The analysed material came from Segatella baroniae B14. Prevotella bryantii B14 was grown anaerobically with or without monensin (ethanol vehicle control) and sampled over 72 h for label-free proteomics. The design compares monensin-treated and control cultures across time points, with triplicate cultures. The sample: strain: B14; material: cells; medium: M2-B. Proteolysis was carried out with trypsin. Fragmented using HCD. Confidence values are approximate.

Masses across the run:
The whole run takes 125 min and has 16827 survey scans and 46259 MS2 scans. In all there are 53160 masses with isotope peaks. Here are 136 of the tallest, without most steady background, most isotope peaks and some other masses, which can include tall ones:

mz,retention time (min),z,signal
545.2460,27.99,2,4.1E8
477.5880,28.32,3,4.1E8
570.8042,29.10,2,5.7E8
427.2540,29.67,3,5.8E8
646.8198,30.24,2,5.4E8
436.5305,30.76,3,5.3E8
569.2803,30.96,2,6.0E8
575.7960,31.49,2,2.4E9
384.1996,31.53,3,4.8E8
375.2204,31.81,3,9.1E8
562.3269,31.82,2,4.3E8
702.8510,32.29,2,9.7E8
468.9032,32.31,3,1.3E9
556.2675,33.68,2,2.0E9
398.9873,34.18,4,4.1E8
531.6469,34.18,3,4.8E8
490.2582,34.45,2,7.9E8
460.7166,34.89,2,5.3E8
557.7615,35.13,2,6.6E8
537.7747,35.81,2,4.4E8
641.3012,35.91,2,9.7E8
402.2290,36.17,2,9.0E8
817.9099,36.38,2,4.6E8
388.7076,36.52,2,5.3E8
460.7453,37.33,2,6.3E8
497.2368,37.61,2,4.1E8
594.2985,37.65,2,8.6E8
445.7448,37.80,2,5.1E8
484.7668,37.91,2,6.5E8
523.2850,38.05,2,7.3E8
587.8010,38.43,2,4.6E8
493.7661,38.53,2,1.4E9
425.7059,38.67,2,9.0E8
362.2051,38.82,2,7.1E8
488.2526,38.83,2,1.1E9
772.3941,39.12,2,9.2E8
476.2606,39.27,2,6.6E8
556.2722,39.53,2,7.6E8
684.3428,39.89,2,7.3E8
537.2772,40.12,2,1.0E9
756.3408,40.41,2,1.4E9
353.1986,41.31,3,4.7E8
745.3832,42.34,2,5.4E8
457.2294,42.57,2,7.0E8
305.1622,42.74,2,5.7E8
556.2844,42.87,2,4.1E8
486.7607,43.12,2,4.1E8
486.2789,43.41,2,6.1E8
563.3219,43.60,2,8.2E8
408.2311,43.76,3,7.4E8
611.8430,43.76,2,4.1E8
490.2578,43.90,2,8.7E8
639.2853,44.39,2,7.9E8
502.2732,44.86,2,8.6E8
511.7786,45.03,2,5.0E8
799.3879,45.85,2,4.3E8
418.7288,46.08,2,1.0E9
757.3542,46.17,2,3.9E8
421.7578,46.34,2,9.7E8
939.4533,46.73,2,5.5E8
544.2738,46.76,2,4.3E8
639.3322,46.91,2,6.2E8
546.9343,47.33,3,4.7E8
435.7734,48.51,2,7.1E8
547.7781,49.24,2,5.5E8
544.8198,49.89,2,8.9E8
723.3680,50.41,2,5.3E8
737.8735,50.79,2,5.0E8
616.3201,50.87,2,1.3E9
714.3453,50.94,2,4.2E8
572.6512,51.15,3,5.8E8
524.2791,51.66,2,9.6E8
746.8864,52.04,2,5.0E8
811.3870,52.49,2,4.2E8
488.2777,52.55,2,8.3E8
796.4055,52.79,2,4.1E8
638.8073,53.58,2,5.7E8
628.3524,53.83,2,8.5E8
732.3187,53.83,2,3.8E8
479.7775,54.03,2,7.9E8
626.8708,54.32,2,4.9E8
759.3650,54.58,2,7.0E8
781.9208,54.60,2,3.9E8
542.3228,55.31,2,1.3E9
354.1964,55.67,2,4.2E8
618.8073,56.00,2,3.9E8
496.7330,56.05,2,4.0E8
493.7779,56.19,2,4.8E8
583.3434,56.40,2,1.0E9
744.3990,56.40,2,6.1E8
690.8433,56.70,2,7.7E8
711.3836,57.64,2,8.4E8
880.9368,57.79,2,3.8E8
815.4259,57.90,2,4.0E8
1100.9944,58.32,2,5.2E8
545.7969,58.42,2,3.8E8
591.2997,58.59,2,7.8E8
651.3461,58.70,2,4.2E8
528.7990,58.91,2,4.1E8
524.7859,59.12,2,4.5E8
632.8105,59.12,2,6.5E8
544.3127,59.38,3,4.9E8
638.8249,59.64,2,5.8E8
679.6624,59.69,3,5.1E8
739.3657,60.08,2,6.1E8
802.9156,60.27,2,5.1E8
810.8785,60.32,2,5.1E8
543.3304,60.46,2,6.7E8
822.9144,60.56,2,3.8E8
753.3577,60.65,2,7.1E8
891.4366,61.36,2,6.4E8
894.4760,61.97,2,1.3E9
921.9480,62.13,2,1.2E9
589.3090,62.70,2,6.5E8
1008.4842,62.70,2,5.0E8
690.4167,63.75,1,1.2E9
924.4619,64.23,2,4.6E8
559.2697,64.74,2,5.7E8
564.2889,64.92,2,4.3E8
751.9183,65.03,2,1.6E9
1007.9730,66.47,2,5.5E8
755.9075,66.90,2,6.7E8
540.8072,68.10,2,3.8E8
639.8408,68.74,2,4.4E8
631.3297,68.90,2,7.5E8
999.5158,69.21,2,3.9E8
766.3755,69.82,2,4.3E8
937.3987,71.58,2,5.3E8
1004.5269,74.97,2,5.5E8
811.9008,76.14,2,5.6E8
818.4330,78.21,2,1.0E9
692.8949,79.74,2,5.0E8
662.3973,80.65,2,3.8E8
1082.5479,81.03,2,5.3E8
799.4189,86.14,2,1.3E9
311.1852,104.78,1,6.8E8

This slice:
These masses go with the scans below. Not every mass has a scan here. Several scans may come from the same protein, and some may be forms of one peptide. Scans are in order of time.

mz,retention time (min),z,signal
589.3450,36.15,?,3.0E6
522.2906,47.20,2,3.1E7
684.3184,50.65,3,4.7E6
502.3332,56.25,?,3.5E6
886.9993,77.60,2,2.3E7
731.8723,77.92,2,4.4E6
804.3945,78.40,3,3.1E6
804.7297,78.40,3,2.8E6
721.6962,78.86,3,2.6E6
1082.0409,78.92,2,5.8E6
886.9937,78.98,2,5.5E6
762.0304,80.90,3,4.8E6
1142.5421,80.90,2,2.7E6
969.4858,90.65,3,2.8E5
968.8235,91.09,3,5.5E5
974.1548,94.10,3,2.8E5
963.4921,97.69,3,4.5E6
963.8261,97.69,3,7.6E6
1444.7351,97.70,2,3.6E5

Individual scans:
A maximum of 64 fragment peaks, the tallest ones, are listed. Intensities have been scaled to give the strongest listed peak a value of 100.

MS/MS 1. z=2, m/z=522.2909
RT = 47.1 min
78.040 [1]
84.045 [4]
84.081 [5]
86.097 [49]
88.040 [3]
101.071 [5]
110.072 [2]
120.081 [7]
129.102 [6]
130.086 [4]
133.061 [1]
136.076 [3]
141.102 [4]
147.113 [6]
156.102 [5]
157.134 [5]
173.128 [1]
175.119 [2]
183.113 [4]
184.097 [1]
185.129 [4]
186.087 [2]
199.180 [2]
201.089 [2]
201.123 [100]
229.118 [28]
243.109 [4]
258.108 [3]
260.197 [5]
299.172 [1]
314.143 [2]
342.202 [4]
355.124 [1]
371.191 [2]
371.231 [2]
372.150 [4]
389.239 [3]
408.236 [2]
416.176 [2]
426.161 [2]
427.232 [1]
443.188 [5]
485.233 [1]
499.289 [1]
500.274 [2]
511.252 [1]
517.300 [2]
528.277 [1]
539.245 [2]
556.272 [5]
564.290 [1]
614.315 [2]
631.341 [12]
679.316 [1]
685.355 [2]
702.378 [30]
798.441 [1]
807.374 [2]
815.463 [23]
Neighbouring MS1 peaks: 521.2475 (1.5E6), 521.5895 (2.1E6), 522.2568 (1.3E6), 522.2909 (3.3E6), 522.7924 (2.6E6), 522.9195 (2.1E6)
Peptide: DIIANQELK
Confidence: 0.99
Peak annotations:
78.040 [1] (?)
84.045 [4] (Imm-E-H2O)
84.081 [5] (Imm-K-NH3)
86.097 [49] (Imm-L/I)
88.040 [3] (a1)
101.071 [5] (Imm-Q)
110.072 [2] (?)
120.081 [7] (?)
129.102 [6] (y1-H2O)
130.086 [4] (y1-NH3)
133.061 [1] (?)
136.076 [3] (?)
141.102 [4] (?)
147.113 [6] (y1)
156.102 [5] (?)
157.134 [5] (internal IA-CO)
173.128 [1] (?)
175.119 [2] (?)
183.113 [4] (?)
184.097 [1] (?)
185.129 [4] (internal IA)
186.087 [2] (internal AN)
199.180 [2] (?)
201.089 [2] (?)
201.123 [100] (a2)
229.118 [28] (b2)
243.109 [4] (internal NQ)
258.108 [3] (internal QE)
260.197 [5] (y2)
299.172 [1] (internal IAN)
314.143 [2] (internal ANQ)
342.202 [4] (b3)
355.124 [1] (?)
371.191 [2] (internal QEL)
371.231 [2] (y3-H2O)
372.150 [4] (internal NQE)
389.239 [3] (y3)
408.236 [2] (y7^2+)
416.176 [2] (?)
426.161 [2] (?)
427.232 [1] (internal IANQ)
443.188 [5] (internal ANQE)
485.233 [1] (internal NQEL)
499.289 [1] (y4-H2O)
500.274 [2] (y4-NH3)
511.252 [1] (?)
517.300 [2] (y4)
528.277 [1] (?)
539.245 [2] (?)
556.272 [5] (?)
564.290 [1] (?)
614.315 [2] (y5-NH3)
631.341 [12] (y5)
679.316 [1] (?)
685.355 [2] (y6-NH3)
702.378 [30] (y6)
798.441 [1] (y7-NH3)
807.374 [2] (?)
815.463 [23] (y7)
Probable co-eluting peptide: ASQEIVQGADNQFR (3+, m/z 521.59): y1 175.119, b4 416.176, y4 564.290, y5 679.316, y7 807.374

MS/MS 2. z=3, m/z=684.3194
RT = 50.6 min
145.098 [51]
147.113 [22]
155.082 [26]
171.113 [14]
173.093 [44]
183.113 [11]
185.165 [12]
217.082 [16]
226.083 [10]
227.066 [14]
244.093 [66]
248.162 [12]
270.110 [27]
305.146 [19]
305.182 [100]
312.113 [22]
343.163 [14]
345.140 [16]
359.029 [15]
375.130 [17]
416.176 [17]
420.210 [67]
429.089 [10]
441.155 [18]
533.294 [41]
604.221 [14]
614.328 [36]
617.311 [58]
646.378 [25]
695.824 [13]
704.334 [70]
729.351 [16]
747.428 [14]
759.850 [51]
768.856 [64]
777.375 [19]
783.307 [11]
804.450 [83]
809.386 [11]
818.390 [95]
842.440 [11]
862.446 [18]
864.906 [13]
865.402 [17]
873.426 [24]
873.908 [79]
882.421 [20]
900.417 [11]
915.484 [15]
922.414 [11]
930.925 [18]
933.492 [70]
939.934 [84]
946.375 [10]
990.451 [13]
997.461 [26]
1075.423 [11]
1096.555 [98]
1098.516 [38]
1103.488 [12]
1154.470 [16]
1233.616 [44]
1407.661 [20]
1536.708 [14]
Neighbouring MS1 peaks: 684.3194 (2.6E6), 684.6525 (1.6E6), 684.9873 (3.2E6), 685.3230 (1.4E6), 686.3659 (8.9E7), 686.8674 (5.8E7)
Peptide: ATDQVEC(pam)HYEGTLIDGTK
Confidence: 0.90
Peak annotations:
145.098 [51] (a2)
147.113 [22] (y1)
155.082 [26] (b2-H2O)
171.113 [14] (?)
173.093 [44] (b2)
183.113 [11] (?)
185.165 [12] (?)
217.082 [16] (internal TD)
226.083 [10] (?)
227.066 [14] (?)
244.093 [66] (internal DQ)
248.162 [12] (y2)
270.110 [27] (b3-H2O)
305.146 [19] (?)
305.182 [100] (y3)
312.113 [22] (internal C(pam)H)
343.163 [14] (internal DQV)
345.140 [16] (internal TDQ)
359.029 [15] (?)
375.130 [17] (?)
416.176 [17] (b4)
420.210 [67] (y4)
429.089 [10] (?)
441.155 [18] (internal EC(pam)H)
533.294 [41] (y5)
604.221 [14] (internal EC(pam)HY)
614.328 [36] (?)
617.311 [58] (y11^2+)
646.378 [25] (y6)
695.824 [13] (y12-NH3^2+)
704.334 [70] (y12^2+)
729.351 [16] (?)
747.428 [14] (y7)
759.850 [51] (y13-H2O^2+)
768.856 [64] (y13^2+)
777.375 [19] (?)
783.307 [11] (?)
804.450 [83] (y8)
809.386 [11] (y14-H2O^2+)
818.390 [95] (y14^2+)
842.440 [11] (?)
862.446 [18] (?)
864.906 [13] (?)
865.402 [17] (?)
873.426 [24] (?)
873.908 [79] (y15-NH3^2+)
882.421 [20] (y15^2+)
900.417 [11] (?)
915.484 [15] (y9-H2O)
922.414 [11] (?)
930.925 [18] (y16-H2O^2+)
933.492 [70] (y9)
939.934 [84] (y16^2+)
946.375 [10] (?)
990.451 [13] (y17^2+)
997.461 [26] (?)
1075.423 [11] (?)
1096.555 [98] (y10)
1098.516 [38] (?)
1103.488 [12] (?)
1154.470 [16] (?)
1233.616 [44] (y11)
1407.661 [20] (y12)
1536.708 [14] (y13)

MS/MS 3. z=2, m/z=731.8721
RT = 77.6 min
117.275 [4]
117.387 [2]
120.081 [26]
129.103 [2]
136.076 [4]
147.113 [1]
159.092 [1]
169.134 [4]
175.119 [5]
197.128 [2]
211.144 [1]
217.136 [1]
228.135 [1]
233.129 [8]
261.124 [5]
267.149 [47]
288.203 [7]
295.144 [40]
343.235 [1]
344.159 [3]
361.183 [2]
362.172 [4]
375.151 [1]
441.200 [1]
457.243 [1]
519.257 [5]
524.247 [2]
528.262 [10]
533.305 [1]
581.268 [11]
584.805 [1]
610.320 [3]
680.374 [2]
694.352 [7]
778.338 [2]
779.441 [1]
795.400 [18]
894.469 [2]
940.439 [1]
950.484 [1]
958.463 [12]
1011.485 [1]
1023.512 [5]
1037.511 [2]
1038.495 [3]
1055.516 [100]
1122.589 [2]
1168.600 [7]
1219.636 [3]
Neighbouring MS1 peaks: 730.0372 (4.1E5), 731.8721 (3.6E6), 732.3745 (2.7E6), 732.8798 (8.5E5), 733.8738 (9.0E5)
Peptide: FFIPYTLGYGER
Confidence: 0.99
Peak annotations:
117.275 [4] (?)
117.387 [2] (?)
120.081 [26] (Imm-F)
129.103 [2] (?)
136.076 [4] (Imm-Y)
147.113 [1] (?)
159.092 [1] (?)
169.134 [4] (?)
175.119 [5] (y1)
197.128 [2] (?)
211.144 [1] (internal IP)
217.136 [1] (?)
228.135 [1] (?)
233.129 [8] (internal PY-CO)
261.124 [5] (internal PY)
267.149 [47] (a2)
288.203 [7] (?)
295.144 [40] (b2)
343.235 [1] (?)
344.159 [3] (y3-NH3)
361.183 [2] (y3)
362.172 [4] (internal PYT)
375.151 [1] (?)
441.200 [1] (?)
457.243 [1] (?)
519.257 [5] (y9-H2O^2+)
524.247 [2] (y4)
528.262 [10] (y9^2+)
533.305 [1] (?)
581.268 [11] (y5)
584.805 [1] (y10^2+)
610.320 [3] (?)
680.374 [2] (?)
694.352 [7] (y6)
778.338 [2] (?)
779.441 [1] (?)
795.400 [18] (y7)
894.469 [2] (?)
940.439 [1] (?)
950.484 [1] (?)
958.463 [12] (y8)
1011.485 [1] (?)
1023.512 [5] (?)
1037.511 [2] (y9-H2O)
1038.495 [3] (y9-NH3)
1055.516 [100] (y9)
1122.589 [2] (?)
1168.600 [7] (y10)
1219.636 [3] (?)

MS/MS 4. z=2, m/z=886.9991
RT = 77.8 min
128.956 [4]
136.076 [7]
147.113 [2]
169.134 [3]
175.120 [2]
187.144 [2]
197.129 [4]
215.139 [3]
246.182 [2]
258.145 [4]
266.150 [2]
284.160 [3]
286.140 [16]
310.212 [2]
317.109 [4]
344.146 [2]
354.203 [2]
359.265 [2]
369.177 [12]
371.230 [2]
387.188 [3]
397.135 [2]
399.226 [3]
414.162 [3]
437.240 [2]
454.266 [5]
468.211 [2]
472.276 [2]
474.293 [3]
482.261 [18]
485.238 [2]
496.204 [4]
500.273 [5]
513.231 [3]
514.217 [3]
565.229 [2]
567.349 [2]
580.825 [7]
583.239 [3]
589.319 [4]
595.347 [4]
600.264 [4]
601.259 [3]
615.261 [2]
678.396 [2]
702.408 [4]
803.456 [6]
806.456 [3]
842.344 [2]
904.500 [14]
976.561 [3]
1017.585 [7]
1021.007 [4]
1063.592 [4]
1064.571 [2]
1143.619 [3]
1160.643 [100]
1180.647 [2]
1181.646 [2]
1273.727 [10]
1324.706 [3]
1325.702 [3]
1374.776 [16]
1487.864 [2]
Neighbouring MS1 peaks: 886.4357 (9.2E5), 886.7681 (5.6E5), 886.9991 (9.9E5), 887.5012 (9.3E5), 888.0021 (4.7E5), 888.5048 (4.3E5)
Peptide: DGIITLPSGLQYQVIR
Confidence: 0.99
Peak annotations:
128.956 [4] (?)
136.076 [7] (Imm-Y)
147.113 [2] (?)
169.134 [3] (?)
175.120 [2] (y1)
187.144 [2] (internal IT-CO)
197.129 [4] (internal IT-H2O)
215.139 [3] (internal IT)
246.182 [2] (?)
258.145 [4] (a3)
266.150 [2] (?)
284.160 [3] (?)
286.140 [16] (b3)
310.212 [2] (?)
317.109 [4] (?)
344.146 [2] (?)
354.203 [2] (?)
359.265 [2] (?)
369.177 [12] (?)
371.230 [2] (a4)
387.188 [3] (?)
397.135 [2] (?)
399.226 [3] (b4)
414.162 [3] (?)
437.240 [2] (?)
454.266 [5] (?)
468.211 [2] (?)
472.276 [2] (a5)
474.293 [3] (?)
482.261 [18] (b5-H2O)
485.238 [2] (?)
496.204 [4] (?)
500.273 [5] (b5)
513.231 [3] (?)
514.217 [3] (?)
565.229 [2] (?)
567.349 [2] (?)
580.825 [7] (y10^2+)
583.239 [3] (?)
589.319 [4] (?)
595.347 [4] (b6-H2O)
600.264 [4] (?)
601.259 [3] (?)
615.261 [2] (?)
678.396 [2] (y5)
702.408 [4] (?)
803.456 [6] (?)
806.456 [3] (y6)
842.344 [2] (?)
904.500 [14] (?)
976.561 [3] (y8)
1017.585 [7] (?)
1021.007 [4] (?)
1063.592 [4] (y9)
1064.571 [2] (?)
1143.619 [3] (y10-NH3)
1160.643 [100] (y10)
1180.647 [2] (?)
1181.646 [2] (?)
1273.727 [10] (y11)
1324.706 [3] (?)
1325.702 [3] (?)
1374.776 [16] (y12)
1487.864 [2] (y13)

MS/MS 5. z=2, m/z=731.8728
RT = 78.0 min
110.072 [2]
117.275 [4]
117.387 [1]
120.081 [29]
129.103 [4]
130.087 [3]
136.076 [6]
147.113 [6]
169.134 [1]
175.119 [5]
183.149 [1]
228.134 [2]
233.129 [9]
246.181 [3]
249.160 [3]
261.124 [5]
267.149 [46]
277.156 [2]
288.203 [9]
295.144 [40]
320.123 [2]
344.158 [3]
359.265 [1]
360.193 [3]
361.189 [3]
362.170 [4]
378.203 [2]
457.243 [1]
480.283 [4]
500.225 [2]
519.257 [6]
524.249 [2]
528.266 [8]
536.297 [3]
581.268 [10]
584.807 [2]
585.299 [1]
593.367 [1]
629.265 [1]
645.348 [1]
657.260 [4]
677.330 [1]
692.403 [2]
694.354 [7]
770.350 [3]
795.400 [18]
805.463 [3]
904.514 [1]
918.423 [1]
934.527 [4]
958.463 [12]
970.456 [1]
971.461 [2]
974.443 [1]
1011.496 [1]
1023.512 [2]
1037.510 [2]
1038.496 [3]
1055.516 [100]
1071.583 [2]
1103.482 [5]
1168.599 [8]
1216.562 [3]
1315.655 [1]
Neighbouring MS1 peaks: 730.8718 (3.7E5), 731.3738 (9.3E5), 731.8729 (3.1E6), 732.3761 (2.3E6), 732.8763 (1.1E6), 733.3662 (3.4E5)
Same precursor as scan 3 and at about the same time. Recurring here: that scan's y5, y6, y7, y8, y9, y9^2+, y10 and y10^2+.
Peptide: FFIPYTLGYGER
Confidence: 0.99
Peak annotations:
110.072 [2] (?)
117.275 [4] (?)
117.387 [1] (?)
120.081 [29] (Imm-F)
129.103 [4] (?)
130.087 [3] (?)
136.076 [6] (Imm-Y)
147.113 [6] (?)
169.134 [1] (?)
175.119 [5] (y1)
183.149 [1] (?)
228.134 [2] (?)
233.129 [9] (internal PY-CO)
246.181 [3] (?)
249.160 [3] (?)
261.124 [5] (internal PY)
267.149 [46] (a2)
277.156 [2] (?)
288.203 [9] (?)
295.144 [40] (b2)
320.123 [2] (?)
344.158 [3] (y3-NH3)
359.265 [1] (?)
360.193 [3] (internal YTL-H2O)
361.189 [3] (?)
362.170 [4] (internal PYT)
378.203 [2] (internal YTL)
457.243 [1] (?)
480.283 [4] (?)
500.225 [2] (?)
519.257 [6] (y9-H2O^2+)
524.249 [2] (y4)
528.266 [8] (y9^2+)
536.297 [3] (?)
581.268 [10] (y5)
584.807 [2] (y10^2+)
585.299 [1] (?)
593.367 [1] (?)
629.265 [1] (?)
645.348 [1] (?)
657.260 [4] (?)
677.330 [1] (y6-NH3)
692.403 [2] (?)
694.354 [7] (y6)
770.350 [3] (?)
795.400 [18] (y7)
805.463 [3] (?)
904.514 [1] (?)
918.423 [1] (?)
934.527 [4] (?)
958.463 [12] (y8)
970.456 [1] (?)
971.461 [2] (?)
974.443 [1] (?)
1011.496 [1] (?)
1023.512 [2] (?)
1037.510 [2] (y9-H2O)
1038.496 [3] (y9-NH3)
1055.516 [100] (y9)
1071.583 [2] (?)
1103.482 [5] (?)
1168.599 [8] (y10)
1216.562 [3] (?)
1315.655 [1] (?)

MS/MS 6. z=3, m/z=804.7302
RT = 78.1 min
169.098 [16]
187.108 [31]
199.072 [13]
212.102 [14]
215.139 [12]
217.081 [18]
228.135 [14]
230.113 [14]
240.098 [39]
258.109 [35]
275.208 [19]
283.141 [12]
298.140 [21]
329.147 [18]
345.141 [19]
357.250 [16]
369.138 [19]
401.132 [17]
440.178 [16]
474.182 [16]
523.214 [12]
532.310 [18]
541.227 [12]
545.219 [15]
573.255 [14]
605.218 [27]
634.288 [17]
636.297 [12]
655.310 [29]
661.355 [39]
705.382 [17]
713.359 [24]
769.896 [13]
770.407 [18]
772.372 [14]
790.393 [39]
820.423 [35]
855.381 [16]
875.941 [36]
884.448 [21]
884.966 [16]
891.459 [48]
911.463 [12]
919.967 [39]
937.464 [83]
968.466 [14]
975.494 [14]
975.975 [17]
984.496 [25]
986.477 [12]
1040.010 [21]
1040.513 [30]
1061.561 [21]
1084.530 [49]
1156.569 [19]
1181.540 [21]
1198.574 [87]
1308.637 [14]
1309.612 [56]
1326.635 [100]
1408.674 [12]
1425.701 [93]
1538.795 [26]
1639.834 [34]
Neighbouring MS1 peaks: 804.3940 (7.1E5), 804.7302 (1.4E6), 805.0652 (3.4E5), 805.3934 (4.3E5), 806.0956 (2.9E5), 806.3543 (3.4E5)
Peptide: VSEQEAQTLVQNFFEEQEKK with an M+1 precursor
Confidence: 0.99
Peak annotations:
169.098 [16] (b2-H2O)
187.108 [31] (b2)
199.072 [13] (internal SE-H2O)
212.102 [14] (internal QT-H2O)
215.139 [12] (internal TL)
217.081 [18] (internal SE)
228.135 [14] (internal VQ)
230.113 [14] (internal QT)
240.098 [39] (internal EQ-H2O)
258.109 [35] (internal EQ)
275.208 [19] (y2)
283.141 [12] (?)
298.140 [21] (b3-H2O)
329.147 [18] (internal QEA)
345.141 [19] (internal SEQ)
357.250 [16] (?)
369.138 [19] (?)
401.132 [17] (?)
440.178 [16] (?)
474.182 [16] (internal SEQE)
523.214 [12] (?)
532.310 [18] (y4)
541.227 [12] (?)
545.219 [15] (?)
573.255 [14] (b5)
605.218 [27] (?)
634.288 [17] (?)
636.297 [12] (?)
655.310 [29] (y10-NH3^2+)
661.355 [39] (y5)
705.382 [17] (?)
713.359 [24] (y11^2+)
769.896 [13] (y12^2+)
770.407 [18] (?)
772.372 [14] (y6-H2O)
790.393 [39] (y6)
820.423 [35] (y13^2+)
855.381 [16] (b8-H2O)
875.941 [36] (y14-NH3^2+)
884.448 [21] (y14^2+)
884.966 [16] (?)
891.459 [48] (?)
911.463 [12] (y15-NH3^2+)
919.967 [39] (y15^2+)
937.464 [83] (y7)
968.466 [14] (b9-H2O)
975.494 [14] (y16-H2O^2+)
975.975 [17] (y16-NH3^2+)
984.496 [25] (y16^2+)
986.477 [12] (b9)
1040.010 [21] (y17-NH3^2+)
1040.513 [30] (y17-NH3^2+ isotope)
1061.561 [21] (?)
1084.530 [49] (y8)
1156.569 [19] (y19^2+)
1181.540 [21] (y9-NH3)
1198.574 [87] (y9)
1308.637 [14] (y10-H2O)
1309.612 [56] (?)
1326.635 [100] (y10)
1408.674 [12] (y11-NH3)
1425.701 [93] (y11)
1538.795 [26] (y12)
1639.834 [34] (y13)

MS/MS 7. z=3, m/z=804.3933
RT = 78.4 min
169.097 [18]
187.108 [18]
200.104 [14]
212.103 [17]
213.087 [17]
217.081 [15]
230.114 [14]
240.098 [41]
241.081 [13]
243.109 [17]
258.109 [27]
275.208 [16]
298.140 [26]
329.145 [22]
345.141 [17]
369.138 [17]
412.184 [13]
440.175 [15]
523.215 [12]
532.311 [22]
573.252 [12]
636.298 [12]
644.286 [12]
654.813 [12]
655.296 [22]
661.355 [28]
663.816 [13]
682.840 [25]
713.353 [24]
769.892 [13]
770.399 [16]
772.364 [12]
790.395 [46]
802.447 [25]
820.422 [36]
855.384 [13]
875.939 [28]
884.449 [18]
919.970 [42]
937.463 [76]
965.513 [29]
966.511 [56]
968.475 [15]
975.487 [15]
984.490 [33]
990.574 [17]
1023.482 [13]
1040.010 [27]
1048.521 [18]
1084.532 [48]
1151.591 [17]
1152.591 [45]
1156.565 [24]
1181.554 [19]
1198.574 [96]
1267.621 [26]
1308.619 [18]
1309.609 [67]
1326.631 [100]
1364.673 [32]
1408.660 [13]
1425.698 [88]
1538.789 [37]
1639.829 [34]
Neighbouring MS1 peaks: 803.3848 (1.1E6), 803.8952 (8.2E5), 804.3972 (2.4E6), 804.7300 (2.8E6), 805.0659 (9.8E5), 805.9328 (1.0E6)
Peptide: VSEQEAQTLVQNFFEEQEKK
Confidence: 0.99
Peak annotations:
169.097 [18] (b2-H2O)
187.108 [18] (b2)
200.104 [14] (internal AQ)
212.103 [17] (internal QT-H2O)
213.087 [17] (?)
217.081 [15] (internal SE)
230.114 [14] (internal QT)
240.098 [41] (internal EQ-H2O)
241.081 [13] (?)
243.109 [17] (internal QN)
258.109 [27] (internal EQ)
275.208 [16] (y2)
298.140 [26] (b3-H2O)
329.145 [22] (internal QEA)
345.141 [17] (internal SEQ)
369.138 [17] (?)
412.184 [13] (?)
440.175 [15] (?)
523.215 [12] (?)
532.311 [22] (y4)
573.252 [12] (b5)
636.298 [12] (?)
644.286 [12] (b6)
654.813 [12] (y10-H2O^2+)
655.296 [22] (?)
661.355 [28] (y5)
663.816 [13] (y10^2+)
682.840 [25] (?)
713.353 [24] (y11^2+)
769.892 [13] (y12^2+)
770.399 [16] (y12^2+ isotope)
772.364 [12] (?)
790.395 [46] (y6)
802.447 [25] (?)
820.422 [36] (y13^2+)
855.384 [13] (b8-H2O)
875.939 [28] (y14-NH3^2+)
884.449 [18] (y14^2+)
919.970 [42] (y15^2+)
937.463 [76] (y7)
965.513 [29] (?)
966.511 [56] (?)
968.475 [15] (b9-H2O)
975.487 [15] (y16-H2O^2+)
984.490 [33] (y16^2+)
990.574 [17] (?)
1023.482 [13] (?)
1040.010 [27] (y17-NH3^2+)
1048.521 [18] (y17^2+)
1084.532 [48] (y8)
1151.591 [17] (?)
1152.591 [45] (?)
1156.565 [24] (y19^2+)
1181.554 [19] (y9-NH3)
1198.574 [96] (y9)
1267.621 [26] (?)
1308.619 [18] (y10-H2O)
1309.609 [67] (y10-NH3)
1326.631 [100] (y10)
1364.673 [32] (?)
1408.660 [13] (?)
1425.698 [88] (y11)
1538.789 [37] (y12)
1639.829 [34] (y13)

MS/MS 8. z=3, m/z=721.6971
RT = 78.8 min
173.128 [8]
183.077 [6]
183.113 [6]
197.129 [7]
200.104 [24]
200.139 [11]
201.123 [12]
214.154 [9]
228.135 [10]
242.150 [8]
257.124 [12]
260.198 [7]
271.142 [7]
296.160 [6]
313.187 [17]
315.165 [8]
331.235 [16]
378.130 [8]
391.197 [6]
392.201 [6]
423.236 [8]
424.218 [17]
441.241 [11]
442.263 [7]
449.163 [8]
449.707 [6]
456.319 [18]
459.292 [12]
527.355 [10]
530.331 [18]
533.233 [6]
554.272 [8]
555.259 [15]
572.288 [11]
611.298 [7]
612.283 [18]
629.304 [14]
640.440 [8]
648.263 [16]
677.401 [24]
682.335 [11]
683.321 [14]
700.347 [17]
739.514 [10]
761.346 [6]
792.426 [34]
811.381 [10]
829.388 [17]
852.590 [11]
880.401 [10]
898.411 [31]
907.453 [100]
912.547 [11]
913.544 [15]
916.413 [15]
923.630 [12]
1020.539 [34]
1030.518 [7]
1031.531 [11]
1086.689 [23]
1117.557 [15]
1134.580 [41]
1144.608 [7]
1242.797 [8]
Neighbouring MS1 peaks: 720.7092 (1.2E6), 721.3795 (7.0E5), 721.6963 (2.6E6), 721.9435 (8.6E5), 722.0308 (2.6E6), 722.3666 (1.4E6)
Peptide: QLAQMGAESLNIDDFAQAIK
Confidence: 0.99
Peak annotations:
173.128 [8] (internal SL-CO)
183.077 [6] (?)
183.113 [6] (internal SL-H2O)
197.129 [7] (?)
200.104 [24] (internal AQ)
200.139 [11] (internal LN-CO)
201.123 [12] (internal SL)
214.154 [9] (a2)
228.135 [10] (internal LN)
242.150 [8] (b2)
257.124 [12] (?)
260.198 [7] (y2)
271.142 [7] (internal AQA)
296.160 [6] (b3-NH3)
313.187 [17] (b3)
315.165 [8] (internal SLN)
331.235 [16] (y3)
378.130 [8] (internal DDF)
391.197 [6] (?)
392.201 [6] (?)
423.236 [8] (b4-H2O)
424.218 [17] (b4-NH3)
441.241 [11] (?)
442.263 [7] (y4-NH3)
449.163 [8] (?)
449.707 [6] (?)
456.319 [18] (?)
459.292 [12] (y4)
527.355 [10] (?)
530.331 [18] (y5)
533.233 [6] (?)
554.272 [8] (b5-H2O)
555.259 [15] (b5-NH3)
572.288 [11] (b5)
611.298 [7] (b6-H2O)
612.283 [18] (b6-NH3)
629.304 [14] (b6)
640.440 [8] (?)
648.263 [16] (?)
677.401 [24] (y6)
682.335 [11] (b7-H2O)
683.321 [14] (b7-NH3)
700.347 [17] (b7)
739.514 [10] (?)
761.346 [6] (?)
792.426 [34] (y7)
811.381 [10] (b8-H2O)
829.388 [17] (b8)
852.590 [11] (?)
880.401 [10] (?)
898.411 [31] (b9-H2O)
907.453 [100] (y8)
912.547 [11] (?)
913.544 [15] (?)
916.413 [15] (b9)
923.630 [12] (?)
1020.539 [34] (y9)
1030.518 [7] (?)
1031.531 [11] (?)
1086.689 [23] (?)
1117.557 [15] (y10-NH3)
1134.580 [41] (y10)
1144.608 [7] (?)
1242.797 [8] (?)

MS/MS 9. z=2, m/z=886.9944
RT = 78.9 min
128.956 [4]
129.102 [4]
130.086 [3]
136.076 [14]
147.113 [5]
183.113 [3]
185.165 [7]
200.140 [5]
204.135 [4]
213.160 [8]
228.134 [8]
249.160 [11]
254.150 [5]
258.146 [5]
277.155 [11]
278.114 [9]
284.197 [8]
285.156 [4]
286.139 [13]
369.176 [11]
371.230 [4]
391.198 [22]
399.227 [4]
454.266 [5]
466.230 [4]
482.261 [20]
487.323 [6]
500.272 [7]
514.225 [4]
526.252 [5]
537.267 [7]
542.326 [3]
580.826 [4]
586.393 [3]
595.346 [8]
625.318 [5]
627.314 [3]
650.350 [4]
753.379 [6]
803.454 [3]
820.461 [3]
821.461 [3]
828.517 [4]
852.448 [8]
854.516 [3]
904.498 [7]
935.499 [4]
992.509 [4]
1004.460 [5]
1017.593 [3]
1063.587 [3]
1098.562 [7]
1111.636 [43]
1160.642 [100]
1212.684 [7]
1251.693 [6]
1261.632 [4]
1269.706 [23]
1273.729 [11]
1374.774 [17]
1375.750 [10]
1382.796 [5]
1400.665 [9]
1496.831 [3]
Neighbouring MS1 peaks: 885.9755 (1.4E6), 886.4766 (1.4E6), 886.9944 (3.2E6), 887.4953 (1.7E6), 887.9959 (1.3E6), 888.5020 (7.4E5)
Same precursor as scan 4. Shared peaks include that scan's b3, b4, b5, y9, y10, y10^2+, y11 and y12.
Peptide: DGIITLPSGLQYQVIR
Confidence: 0.90
Peak annotations:
128.956 [4] (?)
129.102 [4] (?)
130.086 [3] (?)
136.076 [14] (Imm-Y)
147.113 [5] (?)
183.113 [3] (?)
185.165 [7] (?)
200.140 [5] (?)
204.135 [4] (?)
213.160 [8] (?)
228.134 [8] (?)
249.160 [11] (?)
254.150 [5] (?)
258.146 [5] (a3)
277.155 [11] (?)
278.114 [9] (?)
284.197 [8] (internal GII)
285.156 [4] (?)
286.139 [13] (b3)
369.176 [11] (?)
371.230 [4] (a4)
391.198 [22] (internal YQV)
399.227 [4] (b4)
454.266 [5] (?)
466.230 [4] (?)
482.261 [20] (b5-H2O)
487.323 [6] (?)
500.272 [7] (b5)
514.225 [4] (?)
526.252 [5] (?)
537.267 [7] (?)
542.326 [3] (?)
580.826 [4] (y10^2+)
586.393 [3] (?)
595.346 [8] (b6-H2O)
625.318 [5] (?)
627.314 [3] (?)
650.350 [4] (?)
753.379 [6] (?)
803.454 [3] (?)
820.461 [3] (?)
821.461 [3] (?)
828.517 [4] (?)
852.448 [8] (?)
854.516 [3] (?)
904.498 [7] (?)
935.499 [4] (?)
992.509 [4] (?)
1004.460 [5] (?)
1017.593 [3] (?)
1063.587 [3] (y9)
1098.562 [7] (?)
1111.636 [43] (?)
1160.642 [100] (y10)
1212.684 [7] (?)
1251.693 [6] (?)
1261.632 [4] (?)
1269.706 [23] (?)
1273.729 [11] (y11)
1374.774 [17] (y12)
1375.750 [10] (?)
1382.796 [5] (?)
1400.665 [9] (?)
1496.831 [3] (?)

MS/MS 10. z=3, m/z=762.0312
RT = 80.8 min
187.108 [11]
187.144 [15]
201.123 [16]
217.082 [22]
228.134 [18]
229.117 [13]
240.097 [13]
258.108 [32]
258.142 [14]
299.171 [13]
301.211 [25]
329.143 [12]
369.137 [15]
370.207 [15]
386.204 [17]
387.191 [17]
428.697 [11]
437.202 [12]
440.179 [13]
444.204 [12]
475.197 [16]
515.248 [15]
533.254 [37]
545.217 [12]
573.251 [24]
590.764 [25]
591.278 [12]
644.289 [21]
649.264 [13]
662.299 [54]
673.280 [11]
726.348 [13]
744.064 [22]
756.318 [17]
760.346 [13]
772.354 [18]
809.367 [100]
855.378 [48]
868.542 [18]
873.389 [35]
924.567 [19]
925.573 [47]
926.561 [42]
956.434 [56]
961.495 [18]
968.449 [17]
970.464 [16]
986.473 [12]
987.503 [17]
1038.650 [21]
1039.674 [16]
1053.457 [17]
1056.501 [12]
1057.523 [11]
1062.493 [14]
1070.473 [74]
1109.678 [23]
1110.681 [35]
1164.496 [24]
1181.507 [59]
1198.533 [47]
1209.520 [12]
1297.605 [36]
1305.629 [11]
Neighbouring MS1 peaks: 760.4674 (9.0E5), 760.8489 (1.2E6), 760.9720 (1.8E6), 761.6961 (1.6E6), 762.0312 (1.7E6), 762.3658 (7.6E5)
Peptide: VSEQEAQTLVQNFFEEQEK with an M+1 precursor
Confidence: 0.99
Peak annotations:
187.108 [11] (b2)
187.144 [15] (?)
201.123 [16] (?)
217.082 [22] (internal SE)
228.134 [18] (internal VQ)
229.117 [13] (?)
240.097 [13] (internal EQ-H2O)
258.108 [32] (internal EQ)
258.142 [14] (y2-H2O)
299.171 [13] (?)
301.211 [25] (?)
329.143 [12] (internal QEA)
369.137 [15] (?)
370.207 [15] (?)
386.204 [17] (y3-H2O)
387.191 [17] (y3-NH3)
428.697 [11] (?)
437.202 [12] (?)
440.179 [13] (?)
444.204 [12] (b4)
475.197 [16] (?)
515.248 [15] (y4-H2O)
533.254 [37] (y4)
545.217 [12] (?)
573.251 [24] (b5)
590.764 [25] (y9-H2O^2+)
591.278 [12] (?)
644.289 [21] (b6)
649.264 [13] (?)
662.299 [54] (y5)
673.280 [11] (?)
726.348 [13] (?)
744.064 [22] (?)
756.318 [17] (?)
760.346 [13] (?)
772.354 [18] (b7)
809.367 [100] (y6)
855.378 [48] (b8-H2O)
868.542 [18] (?)
873.389 [35] (b8)
924.567 [19] (?)
925.573 [47] (?)
926.561 [42] (?)
956.434 [56] (y7)
961.495 [18] (?)
968.449 [17] (?)
970.464 [16] (?)
986.473 [12] (b9)
987.503 [17] (?)
1038.650 [21] (?)
1039.674 [16] (?)
1053.457 [17] (y8-NH3)
1056.501 [12] (?)
1057.523 [11] (?)
1062.493 [14] (?)
1070.473 [74] (y8)
1109.678 [23] (?)
1110.681 [35] (?)
1164.496 [24] (?)
1181.507 [59] (y9-NH3)
1198.533 [47] (y9)
1209.520 [12] (?)
1297.605 [36] (y10)
1305.629 [11] (?)

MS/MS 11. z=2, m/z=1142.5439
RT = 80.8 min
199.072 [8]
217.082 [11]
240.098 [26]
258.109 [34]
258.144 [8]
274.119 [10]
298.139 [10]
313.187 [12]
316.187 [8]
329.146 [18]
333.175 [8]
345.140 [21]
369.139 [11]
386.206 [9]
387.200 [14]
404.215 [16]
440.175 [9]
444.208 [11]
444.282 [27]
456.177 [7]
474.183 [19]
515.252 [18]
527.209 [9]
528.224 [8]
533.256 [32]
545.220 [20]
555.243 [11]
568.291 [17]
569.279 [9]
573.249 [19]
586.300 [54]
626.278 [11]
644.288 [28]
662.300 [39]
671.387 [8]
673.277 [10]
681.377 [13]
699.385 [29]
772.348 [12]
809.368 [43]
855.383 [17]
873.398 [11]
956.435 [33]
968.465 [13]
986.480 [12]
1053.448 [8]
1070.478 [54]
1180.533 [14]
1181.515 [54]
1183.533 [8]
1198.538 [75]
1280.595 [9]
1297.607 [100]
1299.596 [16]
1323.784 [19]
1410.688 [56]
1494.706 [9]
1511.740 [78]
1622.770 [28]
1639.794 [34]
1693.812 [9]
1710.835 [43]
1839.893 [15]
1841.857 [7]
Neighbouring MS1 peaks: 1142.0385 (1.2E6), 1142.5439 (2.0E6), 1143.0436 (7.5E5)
Peptide: VSEQEAQTLVQNFFEEQEK with an M+1 precursor
Confidence: 0.99
Peak annotations:
199.072 [8] (internal SE-H2O)
217.082 [11] (internal SE)
240.098 [26] (internal EQ-H2O)
258.109 [34] (internal EQ)
258.144 [8] (y2-H2O)
274.119 [10] (?)
298.139 [10] (b3-H2O)
313.187 [12] (?)
316.187 [8] (?)
329.146 [18] (internal QEA)
333.175 [8] (?)
345.140 [21] (internal SEQ)
369.139 [11] (?)
386.206 [9] (y3-H2O)
387.200 [14] (?)
404.215 [16] (y3)
440.175 [9] (?)
444.208 [11] (b4)
444.282 [27] (?)
456.177 [7] (?)
474.183 [19] (internal SEQE)
515.252 [18] (?)
527.209 [9] (?)
528.224 [8] (?)
533.256 [32] (y4)
545.220 [20] (?)
555.243 [11] (b5-H2O)
568.291 [17] (?)
569.279 [9] (?)
573.249 [19] (b5)
586.300 [54] (?)
626.278 [11] (b6-H2O)
644.288 [28] (b6)
662.300 [39] (y5)
671.387 [8] (?)
673.277 [10] (?)
681.377 [13] (?)
699.385 [29] (?)
772.348 [12] (b7)
809.368 [43] (y6)
855.383 [17] (b8-H2O)
873.398 [11] (b8)
956.435 [33] (y7)
968.465 [13] (b9-H2O)
986.480 [12] (b9)
1053.448 [8] (y8-NH3)
1070.478 [54] (y8)
1180.533 [14] (y9-H2O)
1181.515 [54] (y9-NH3)
1183.533 [8] (?)
1198.538 [75] (y9)
1280.595 [9] (?)
1297.607 [100] (y10)
1299.596 [16] (?)
1323.784 [19] (?)
1410.688 [56] (y11)
1494.706 [9] (y12-NH3)
1511.740 [78] (y12)
1622.770 [28] (y13-NH3)
1639.794 [34] (y13)
1693.812 [9] (y14-NH3)
1710.835 [43] (y14)
1839.893 [15] (y15)
1841.857 [7] (?)

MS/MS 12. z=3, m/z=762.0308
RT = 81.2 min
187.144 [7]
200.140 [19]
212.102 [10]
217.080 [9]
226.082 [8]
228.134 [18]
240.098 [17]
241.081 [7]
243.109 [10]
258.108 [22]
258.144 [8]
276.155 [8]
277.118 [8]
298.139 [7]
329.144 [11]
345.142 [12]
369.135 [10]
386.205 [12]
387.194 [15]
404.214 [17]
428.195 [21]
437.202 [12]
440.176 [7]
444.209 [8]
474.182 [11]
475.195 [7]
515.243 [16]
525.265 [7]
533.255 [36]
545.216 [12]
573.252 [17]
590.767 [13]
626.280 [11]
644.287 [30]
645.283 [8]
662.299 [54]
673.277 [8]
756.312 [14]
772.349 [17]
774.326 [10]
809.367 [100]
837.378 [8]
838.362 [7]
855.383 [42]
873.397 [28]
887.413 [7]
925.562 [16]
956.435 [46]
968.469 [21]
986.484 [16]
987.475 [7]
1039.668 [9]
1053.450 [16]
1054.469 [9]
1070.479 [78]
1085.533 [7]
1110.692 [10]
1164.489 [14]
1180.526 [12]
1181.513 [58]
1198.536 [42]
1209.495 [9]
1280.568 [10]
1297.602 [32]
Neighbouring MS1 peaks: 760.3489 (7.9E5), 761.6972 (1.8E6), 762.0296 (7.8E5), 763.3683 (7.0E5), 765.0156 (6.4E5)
Peptide: VSEQEAQTLVQNFFEEQEK with an M+1 precursor
Confidence: 0.99
Peak annotations:
187.144 [7] (?)
200.140 [19] (internal VQ-CO)
212.102 [10] (?)
217.080 [9] (internal SE)
226.082 [8] (?)
228.134 [18] (internal VQ)
240.098 [17] (internal EQ-H2O)
241.081 [7] (?)
243.109 [10] (internal QN)
258.108 [22] (internal EQ)
258.144 [8] (y2-H2O)
276.155 [8] (y2)
277.118 [8] (internal FE)
298.139 [7] (b3-H2O)
329.144 [11] (internal QEA)
345.142 [12] (internal SEQ)
369.135 [10] (?)
386.205 [12] (y3-H2O)
387.194 [15] (?)
404.214 [17] (y3)
428.195 [21] (?)
437.202 [12] (?)
440.176 [7] (?)
444.209 [8] (b4)
474.182 [11] (internal SEQE)
475.195 [7] (?)
515.243 [16] (y4-H2O)
525.265 [7] (?)
533.255 [36] (y4)
545.216 [12] (?)
573.252 [17] (b5)
590.767 [13] (y9-H2O^2+)
626.280 [11] (b6-H2O)
644.287 [30] (b6)
645.283 [8] (?)
662.299 [54] (y5)
673.277 [8] (?)
756.312 [14] (?)
772.349 [17] (b7)
774.326 [10] (?)
809.367 [100] (y6)
837.378 [8] (?)
838.362 [7] (?)
855.383 [42] (b8-H2O)
873.397 [28] (b8)
887.413 [7] (?)
925.562 [16] (?)
956.435 [46] (y7)
968.469 [21] (b9-H2O)
986.484 [16] (b9)
987.475 [7] (?)
1039.668 [9] (?)
1053.450 [16] (y8-NH3)
1054.469 [9] (?)
1070.479 [78] (y8)
1085.533 [7] (?)
1110.692 [10] (?)
1164.489 [14] (?)
1180.526 [12] (y9-H2O)
1181.513 [58] (y9-NH3)
1198.536 [42] (y9)
1209.495 [9] (?)
1280.568 [10] (y10-NH3)
1297.602 [32] (y10)

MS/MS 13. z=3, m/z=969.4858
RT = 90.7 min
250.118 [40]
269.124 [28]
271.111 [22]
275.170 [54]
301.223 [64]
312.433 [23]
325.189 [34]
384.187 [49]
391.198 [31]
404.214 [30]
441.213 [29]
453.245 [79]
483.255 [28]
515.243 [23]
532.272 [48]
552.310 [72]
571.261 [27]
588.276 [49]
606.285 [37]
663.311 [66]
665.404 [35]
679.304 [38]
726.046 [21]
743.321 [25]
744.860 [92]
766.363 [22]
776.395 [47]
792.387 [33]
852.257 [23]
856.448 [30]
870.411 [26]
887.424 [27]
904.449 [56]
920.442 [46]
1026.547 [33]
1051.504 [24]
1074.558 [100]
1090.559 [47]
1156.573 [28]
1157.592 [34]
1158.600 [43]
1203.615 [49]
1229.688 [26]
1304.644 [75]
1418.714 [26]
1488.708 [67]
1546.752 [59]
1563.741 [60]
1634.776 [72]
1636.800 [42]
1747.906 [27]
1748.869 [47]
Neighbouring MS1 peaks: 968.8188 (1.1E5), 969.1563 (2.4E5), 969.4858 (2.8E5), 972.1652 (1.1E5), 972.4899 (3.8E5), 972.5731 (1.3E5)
Peptide: GQTATFPLNQVIAGW(ox)TEGLQLMQEGAK with an M+2 precursor
Confidence: 0.99
Peak annotations:
250.118 [40] (?)
269.124 [28] (b3-H2O)
271.111 [22] (?)
275.170 [54] (y3)
301.223 [64] (?)
312.433 [23] (?)
325.189 [34] (internal PLN)
384.187 [49] (?)
391.198 [31] (?)
404.214 [30] (y4)
441.213 [29] (?)
453.245 [79] (internal PLNQ)
483.255 [28] (?)
515.243 [23] (y5-NH3)
532.272 [48] (y5)
552.310 [72] (internal PLNQV)
571.261 [27] (?)
588.276 [49] (b6-H2O)
606.285 [37] (b6)
663.311 [66] (y6)
665.404 [35] (?)
679.304 [38] (?)
726.046 [21] (?)
743.321 [25] (?)
744.860 [92] (y13-H2O^2+)
766.363 [22] (?)
776.395 [47] (y7)
792.387 [33] (?)
852.257 [23] (?)
856.448 [30] (?)
870.411 [26] (?)
887.424 [27] (y8-NH3)
904.449 [56] (y8)
920.442 [46] (?)
1026.547 [33] (?)
1051.504 [24] (?)
1074.558 [100] (y10)
1090.559 [47] (?)
1156.573 [28] (?)
1157.592 [34] (b11)
1158.600 [43] (b11 isotope)
1203.615 [49] (?)
1229.688 [26] (?)
1304.644 [75] (y12)
1418.714 [26] (?)
1488.708 [67] (y13-H2O)
1546.752 [59] (?)
1563.741 [60] (y14)
1634.776 [72] (y15)
1636.800 [42] (?)
1747.906 [27] (?)
1748.869 [47] (?)

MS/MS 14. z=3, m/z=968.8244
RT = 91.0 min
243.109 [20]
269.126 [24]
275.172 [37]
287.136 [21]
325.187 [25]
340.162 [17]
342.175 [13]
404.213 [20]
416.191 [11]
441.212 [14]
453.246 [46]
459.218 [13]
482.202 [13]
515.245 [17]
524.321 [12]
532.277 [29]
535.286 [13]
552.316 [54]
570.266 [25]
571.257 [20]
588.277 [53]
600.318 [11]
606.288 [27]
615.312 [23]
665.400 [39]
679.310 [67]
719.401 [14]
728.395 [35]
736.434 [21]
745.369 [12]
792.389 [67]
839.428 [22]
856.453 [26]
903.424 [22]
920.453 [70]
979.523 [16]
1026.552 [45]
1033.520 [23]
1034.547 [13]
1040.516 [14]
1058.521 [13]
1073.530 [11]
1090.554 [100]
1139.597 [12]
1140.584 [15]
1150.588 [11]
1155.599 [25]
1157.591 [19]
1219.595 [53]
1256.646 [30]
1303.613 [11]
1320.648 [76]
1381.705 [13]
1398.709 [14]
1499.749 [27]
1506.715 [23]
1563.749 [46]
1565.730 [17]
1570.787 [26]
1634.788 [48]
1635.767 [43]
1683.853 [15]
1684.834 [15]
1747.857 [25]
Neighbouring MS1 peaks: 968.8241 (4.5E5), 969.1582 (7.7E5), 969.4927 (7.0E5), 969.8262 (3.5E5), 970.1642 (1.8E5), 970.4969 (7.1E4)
Peptide: GQTATFPLNQVIAGWTEGLQLM(ox)QEGAK
Confidence: 0.99
Peak annotations:
243.109 [20] (internal NQ)
269.126 [24] (b3-H2O)
275.172 [37] (y3)
287.136 [21] (b3)
325.187 [25] (internal PLN)
340.162 [17] (y6^2+)
342.175 [13] (internal NQV)
404.213 [20] (y4)
416.191 [11] (internal AGWT)
441.212 [14] (b5-H2O)
453.246 [46] (internal PLNQ)
459.218 [13] (b5)
482.202 [13] (?)
515.245 [17] (y5-NH3)
524.321 [12] (?)
532.277 [29] (y5)
535.286 [13] (?)
552.316 [54] (internal PLNQV)
570.266 [25] (?)
571.257 [20] (?)
588.277 [53] (b6-H2O)
600.318 [11] (?)
606.288 [27] (b6)
615.312 [23] (y6-CH4SO)
665.400 [39] (internal PLNQVI)
679.310 [67] (y6)
719.401 [14] (?)
728.395 [35] (y7-CH4SO)
736.434 [21] (?)
745.369 [12] (?)
792.389 [67] (y7)
839.428 [22] (?)
856.453 [26] (y8-CH4SO)
903.424 [22] (y8-NH3)
920.453 [70] (y8)
979.523 [16] (?)
1026.552 [45] (y10-CH4SO)
1033.520 [23] (y9)
1034.547 [13] (?)
1040.516 [14] (b10-H2O)
1058.521 [13] (b10)
1073.530 [11] (y10-NH3)
1090.554 [100] (y10)
1139.597 [12] (b11-H2O)
1140.584 [15] (b11-NH3)
1150.588 [11] (?)
1155.599 [25] (y11-CH4SO)
1157.591 [19] (b11)
1219.595 [53] (y11)
1256.646 [30] (y12-CH4SO)
1303.613 [11] (y12-NH3)
1320.648 [76] (y12)
1381.705 [13] (b14-NH3)
1398.709 [14] (?)
1499.749 [27] (y14-CH4SO)
1506.715 [23] (y13)
1563.749 [46] (y14)
1565.730 [17] (?)
1570.787 [26] (y15-CH4SO)
1634.788 [48] (y15)
1635.767 [43] (?)
1683.853 [15] (?)
1684.834 [15] (?)
1747.857 [25] (y16)

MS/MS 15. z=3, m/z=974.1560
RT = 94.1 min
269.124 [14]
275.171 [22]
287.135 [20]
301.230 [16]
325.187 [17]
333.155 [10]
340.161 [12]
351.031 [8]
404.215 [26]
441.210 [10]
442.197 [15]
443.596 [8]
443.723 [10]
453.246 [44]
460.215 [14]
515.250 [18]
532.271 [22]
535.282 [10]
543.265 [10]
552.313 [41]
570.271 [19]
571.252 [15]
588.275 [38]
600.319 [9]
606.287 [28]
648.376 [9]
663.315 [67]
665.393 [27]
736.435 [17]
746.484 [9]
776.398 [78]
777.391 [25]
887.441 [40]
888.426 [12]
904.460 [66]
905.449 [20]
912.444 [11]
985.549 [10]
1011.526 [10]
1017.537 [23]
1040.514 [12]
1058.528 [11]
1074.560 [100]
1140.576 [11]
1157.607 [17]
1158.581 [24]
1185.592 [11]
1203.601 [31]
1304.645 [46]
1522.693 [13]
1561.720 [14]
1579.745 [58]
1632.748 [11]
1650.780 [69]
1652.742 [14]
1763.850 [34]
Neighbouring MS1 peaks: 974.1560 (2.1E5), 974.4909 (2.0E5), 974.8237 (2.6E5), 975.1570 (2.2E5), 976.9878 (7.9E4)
Relative to scan 14, the neutral mass is about 15.99 Da heavier. Shared peaks include that scan's b3, b6, b10, b11, y3, y4 and y5. Shifted by that mass: that scan's y14 to 1579.745, y15 to 1650.780, y16 to 1763.850.
Peptide: GQTATFPLNQVIAGW(diox)TEGLQLMQEGAK
Confidence: 0.90
Peak annotations:
269.124 [14] (b3-H2O)
275.171 [22] (y3)
287.135 [20] (b3)
301.230 [16] (?)
325.187 [17] (internal PLN)
333.155 [10] (?)
340.161 [12] (b4-H2O)
351.031 [8] (?)
404.215 [26] (y4)
441.210 [10] (b5-H2O)
442.197 [15] (b5-NH3)
443.596 [8] (?)
443.723 [10] (y8-H2O^2+)
453.246 [44] (internal PLNQ)
460.215 [14] (?)
515.250 [18] (y5-NH3)
532.271 [22] (y5)
535.282 [10] (?)
543.265 [10] (?)
552.313 [41] (internal PLNQV)
570.271 [19] (?)
571.252 [15] (?)
588.275 [38] (b6-H2O)
600.319 [9] (?)
606.287 [28] (b6)
648.376 [9] (?)
663.315 [67] (y6)
665.393 [27] (internal PLNQVI)
736.435 [17] (?)
746.484 [9] (?)
776.398 [78] (y7)
777.391 [25] (?)
887.441 [40] (y8-NH3)
888.426 [12] (?)
904.460 [66] (y8)
905.449 [20] (?)
912.444 [11] (b9-H2O)
985.549 [10] (?)
1011.526 [10] (?)
1017.537 [23] (y9)
1040.514 [12] (b10-H2O)
1058.528 [11] (b10)
1074.560 [100] (y10)
1140.576 [11] (b11-NH3)
1157.607 [17] (b11)
1158.581 [24] (?)
1185.592 [11] (y11-H2O)
1203.601 [31] (y11)
1304.645 [46] (y12)
1522.693 [13] (?)
1561.720 [14] (y14-H2O)
1579.745 [58] (y14)
1632.748 [11] (y15-H2O)
1650.780 [69] (y15)
1652.742 [14] (?)
1763.850 [34] (y16)

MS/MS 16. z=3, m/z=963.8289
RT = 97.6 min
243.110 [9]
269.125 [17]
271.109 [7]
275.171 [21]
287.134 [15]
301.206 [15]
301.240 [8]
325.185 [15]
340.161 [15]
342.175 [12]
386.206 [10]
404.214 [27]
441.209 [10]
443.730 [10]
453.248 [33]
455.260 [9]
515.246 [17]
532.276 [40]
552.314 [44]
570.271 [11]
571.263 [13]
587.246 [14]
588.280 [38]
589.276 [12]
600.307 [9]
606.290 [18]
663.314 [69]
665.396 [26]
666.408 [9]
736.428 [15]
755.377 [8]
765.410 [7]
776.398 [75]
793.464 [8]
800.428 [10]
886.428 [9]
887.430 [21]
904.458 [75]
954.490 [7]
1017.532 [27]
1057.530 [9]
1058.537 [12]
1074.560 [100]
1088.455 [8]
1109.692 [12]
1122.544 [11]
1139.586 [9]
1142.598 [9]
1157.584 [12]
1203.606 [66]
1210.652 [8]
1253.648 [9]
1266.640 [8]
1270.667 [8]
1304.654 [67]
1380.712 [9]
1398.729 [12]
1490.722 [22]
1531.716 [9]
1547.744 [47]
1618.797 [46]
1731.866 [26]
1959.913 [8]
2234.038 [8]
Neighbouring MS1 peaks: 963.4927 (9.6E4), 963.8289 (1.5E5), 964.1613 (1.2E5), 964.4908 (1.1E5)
Peptide: GQTATFPLNQVIAGWTEGLQLMQEGAK with an M+1 precursor
Confidence: 0.99
Peak annotations:
243.110 [9] (internal NQ)
269.125 [17] (b3-H2O)
271.109 [7] (?)
275.171 [21] (y3)
287.134 [15] (b3)
301.206 [15] (?)
301.240 [8] (?)
325.185 [15] (internal PLN)
340.161 [15] (b4-H2O)
342.175 [12] (internal NQV)
386.206 [10] (y4-H2O)
404.214 [27] (y4)
441.209 [10] (b5-H2O)
443.730 [10] (y8-H2O^2+)
453.248 [33] (internal PLNQ)
455.260 [9] (internal LNQV)
515.246 [17] (y5-NH3)
532.276 [40] (y5)
552.314 [44] (internal PLNQV)
570.271 [11] (?)
571.263 [13] (?)
587.246 [14] (?)
588.280 [38] (b6-H2O)
589.276 [12] (?)
600.307 [9] (?)
606.290 [18] (b6)
663.314 [69] (y6)
665.396 [26] (internal PLNQVI)
666.408 [9] (?)
736.428 [15] (?)
755.377 [8] (?)
765.410 [7] (?)
776.398 [75] (y7)
793.464 [8] (?)
800.428 [10] (?)
886.428 [9] (y8-H2O)
887.430 [21] (y8-NH3)
904.458 [75] (y8)
954.490 [7] (?)
1017.532 [27] (y9)
1057.530 [9] (y10-NH3)
1058.537 [12] (b10)
1074.560 [100] (y10)
1088.455 [8] (?)
1109.692 [12] (?)
1122.544 [11] (?)
1139.586 [9] (b11-H2O)
1142.598 [9] (?)
1157.584 [12] (b11)
1203.606 [66] (y11)
1210.652 [8] (?)
1253.648 [9] (b12-NH3)
1266.640 [8] (?)
1270.667 [8] (b12)
1304.654 [67] (y12)
1380.712 [9] (b14-H2O)
1398.729 [12] (b14)
1490.722 [22] (y13)
1531.716 [9] (?)
1547.744 [47] (y14)
1618.797 [46] (y15)
1731.866 [26] (y16)
1959.913 [8] (?)
2234.038 [8] (?)

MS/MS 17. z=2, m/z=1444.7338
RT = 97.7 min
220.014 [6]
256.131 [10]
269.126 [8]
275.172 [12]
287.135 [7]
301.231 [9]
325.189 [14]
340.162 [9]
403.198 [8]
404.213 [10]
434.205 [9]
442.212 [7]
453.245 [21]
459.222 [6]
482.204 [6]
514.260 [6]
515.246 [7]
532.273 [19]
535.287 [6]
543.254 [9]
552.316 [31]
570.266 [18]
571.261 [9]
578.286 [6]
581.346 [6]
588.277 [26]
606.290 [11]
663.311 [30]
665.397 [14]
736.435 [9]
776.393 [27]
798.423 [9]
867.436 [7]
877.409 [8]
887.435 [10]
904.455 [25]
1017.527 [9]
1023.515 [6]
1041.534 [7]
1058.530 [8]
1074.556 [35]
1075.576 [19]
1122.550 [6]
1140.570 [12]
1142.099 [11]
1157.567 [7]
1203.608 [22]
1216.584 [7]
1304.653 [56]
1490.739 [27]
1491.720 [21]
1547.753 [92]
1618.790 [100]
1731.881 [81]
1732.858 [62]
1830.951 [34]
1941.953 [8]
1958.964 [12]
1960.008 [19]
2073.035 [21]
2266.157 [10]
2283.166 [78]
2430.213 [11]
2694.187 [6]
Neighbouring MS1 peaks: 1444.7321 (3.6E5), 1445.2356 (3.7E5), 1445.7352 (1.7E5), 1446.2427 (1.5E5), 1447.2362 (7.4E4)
Against scan 14, this peptide measures about 16.00 Da lighter. Recurring here: that scan's b3, b5, b6, b10, y3, y4 and y5. Moved by the same mass: scan 14's y6 to 663.311, y7 to 776.393, y8 to 904.455, y9 to 1017.527, y10 to 1074.556.
Peptide: GQTATFPLNQVIAGWTEGLQLMQEGAK
Confidence: 0.99
Peak annotations:
220.014 [6] (?)
256.131 [10] (?)
269.126 [8] (b3-H2O)
275.172 [12] (y3)
287.135 [7] (b3)
301.231 [9] (?)
325.189 [14] (internal PLN)
340.162 [9] (b4-H2O)
403.198 [8] (?)
404.213 [10] (y4)
434.205 [9] (?)
442.212 [7] (?)
453.245 [21] (internal PLNQ)
459.222 [6] (b5)
482.204 [6] (?)
514.260 [6] (y5-H2O)
515.246 [7] (y5-NH3)
532.273 [19] (y5)
535.287 [6] (?)
543.254 [9] (?)
552.316 [31] (internal PLNQV)
570.266 [18] (?)
571.261 [9] (?)
578.286 [6] (?)
581.346 [6] (?)
588.277 [26] (b6-H2O)
606.290 [11] (b6)
663.311 [30] (y6)
665.397 [14] (internal PLNQVI)
736.435 [9] (?)
776.393 [27] (y7)
798.423 [9] (b8-H2O)
867.436 [7] (?)
877.409 [8] (?)
887.435 [10] (y8-NH3)
904.455 [25] (y8)
1017.527 [9] (y9)
1023.515 [6] (?)
1041.534 [7] (?)
1058.530 [8] (b10)
1074.556 [35] (y10)
1075.576 [19] (?)
1122.550 [6] (?)
1140.570 [12] (b11-NH3)
1142.099 [11] (y21^2+)
1157.567 [7] (?)
1203.608 [22] (y11)
1216.584 [7] (?)
1304.653 [56] (y12)
1490.739 [27] (y13)
1491.720 [21] (?)
1547.753 [92] (y14)
1618.790 [100] (y15)
1731.881 [81] (y16)
1732.858 [62] (?)
1830.951 [34] (y17)
1941.953 [8] (y18-NH3)
1958.964 [12] (y18)
1960.008 [19] (?)
2073.035 [21] (y19)
2266.157 [10] (y21-NH3)
2283.166 [78] (y21)
2430.213 [11] (y22)
2694.187 [6] (?)

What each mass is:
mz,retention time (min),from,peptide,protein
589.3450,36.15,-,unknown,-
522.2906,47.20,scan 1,DIIANQELK,fklB
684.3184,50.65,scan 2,ATDQVEC(pam)HYEGTLIDGTK,fklB
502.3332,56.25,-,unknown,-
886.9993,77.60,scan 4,DGIITLPSGLQYQVIR,fklB
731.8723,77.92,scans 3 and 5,FFIPYTLGYGER,fklB
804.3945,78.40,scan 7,VSEQEAQTLVQNFFEEQEKK,fklB
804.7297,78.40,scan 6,VSEQEAQTLVQNFFEEQEKK with an M+1 precursor,fklB
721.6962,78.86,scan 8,QLAQMGAESLNIDDFAQAIK,fklB
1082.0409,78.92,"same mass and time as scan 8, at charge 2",QLAQMGAESLNIDDFAQAIK,fklB
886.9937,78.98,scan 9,DGIITLPSGLQYQVIR,fklB
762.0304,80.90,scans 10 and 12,VSEQEAQTLVQNFFEEQEK with an M+1 precursor,fklB
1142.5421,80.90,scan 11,VSEQEAQTLVQNFFEEQEK with an M+1 precursor,fklB
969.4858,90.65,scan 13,GQTATFPLNQVIAGW(ox)TEGLQLMQEGAK with an M+2 precursor,fklB
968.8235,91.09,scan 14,GQTATFPLNQVIAGWTEGLQLM(ox)QEGAK,fklB
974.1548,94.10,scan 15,GQTATFPLNQVIAGW(diox)TEGLQLMQEGAK,fklB
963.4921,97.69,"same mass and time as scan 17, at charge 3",GQTATFPLNQVIAGWTEGLQLMQEGAK,fklB
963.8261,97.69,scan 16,GQTATFPLNQVIAGWTEGLQLMQEGAK with an M+1 precursor,fklB
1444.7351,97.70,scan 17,GQTATFPLNQVIAGWTEGLQLMQEGAK,fklB

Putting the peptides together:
- Scans 1, 2, 3, 4, 5, 6, 7, 8, 9, 10, 11, 12, 13, 14, 15, 16 and 17: 8 peptides of Peptidyl-prolyl cis-trans isomerase (fklB, D8DZT3, Segatella baroniae). These scans cover residues 15-63, 90-105, 114-131, 139-165 and 168-179 of its 201 residues.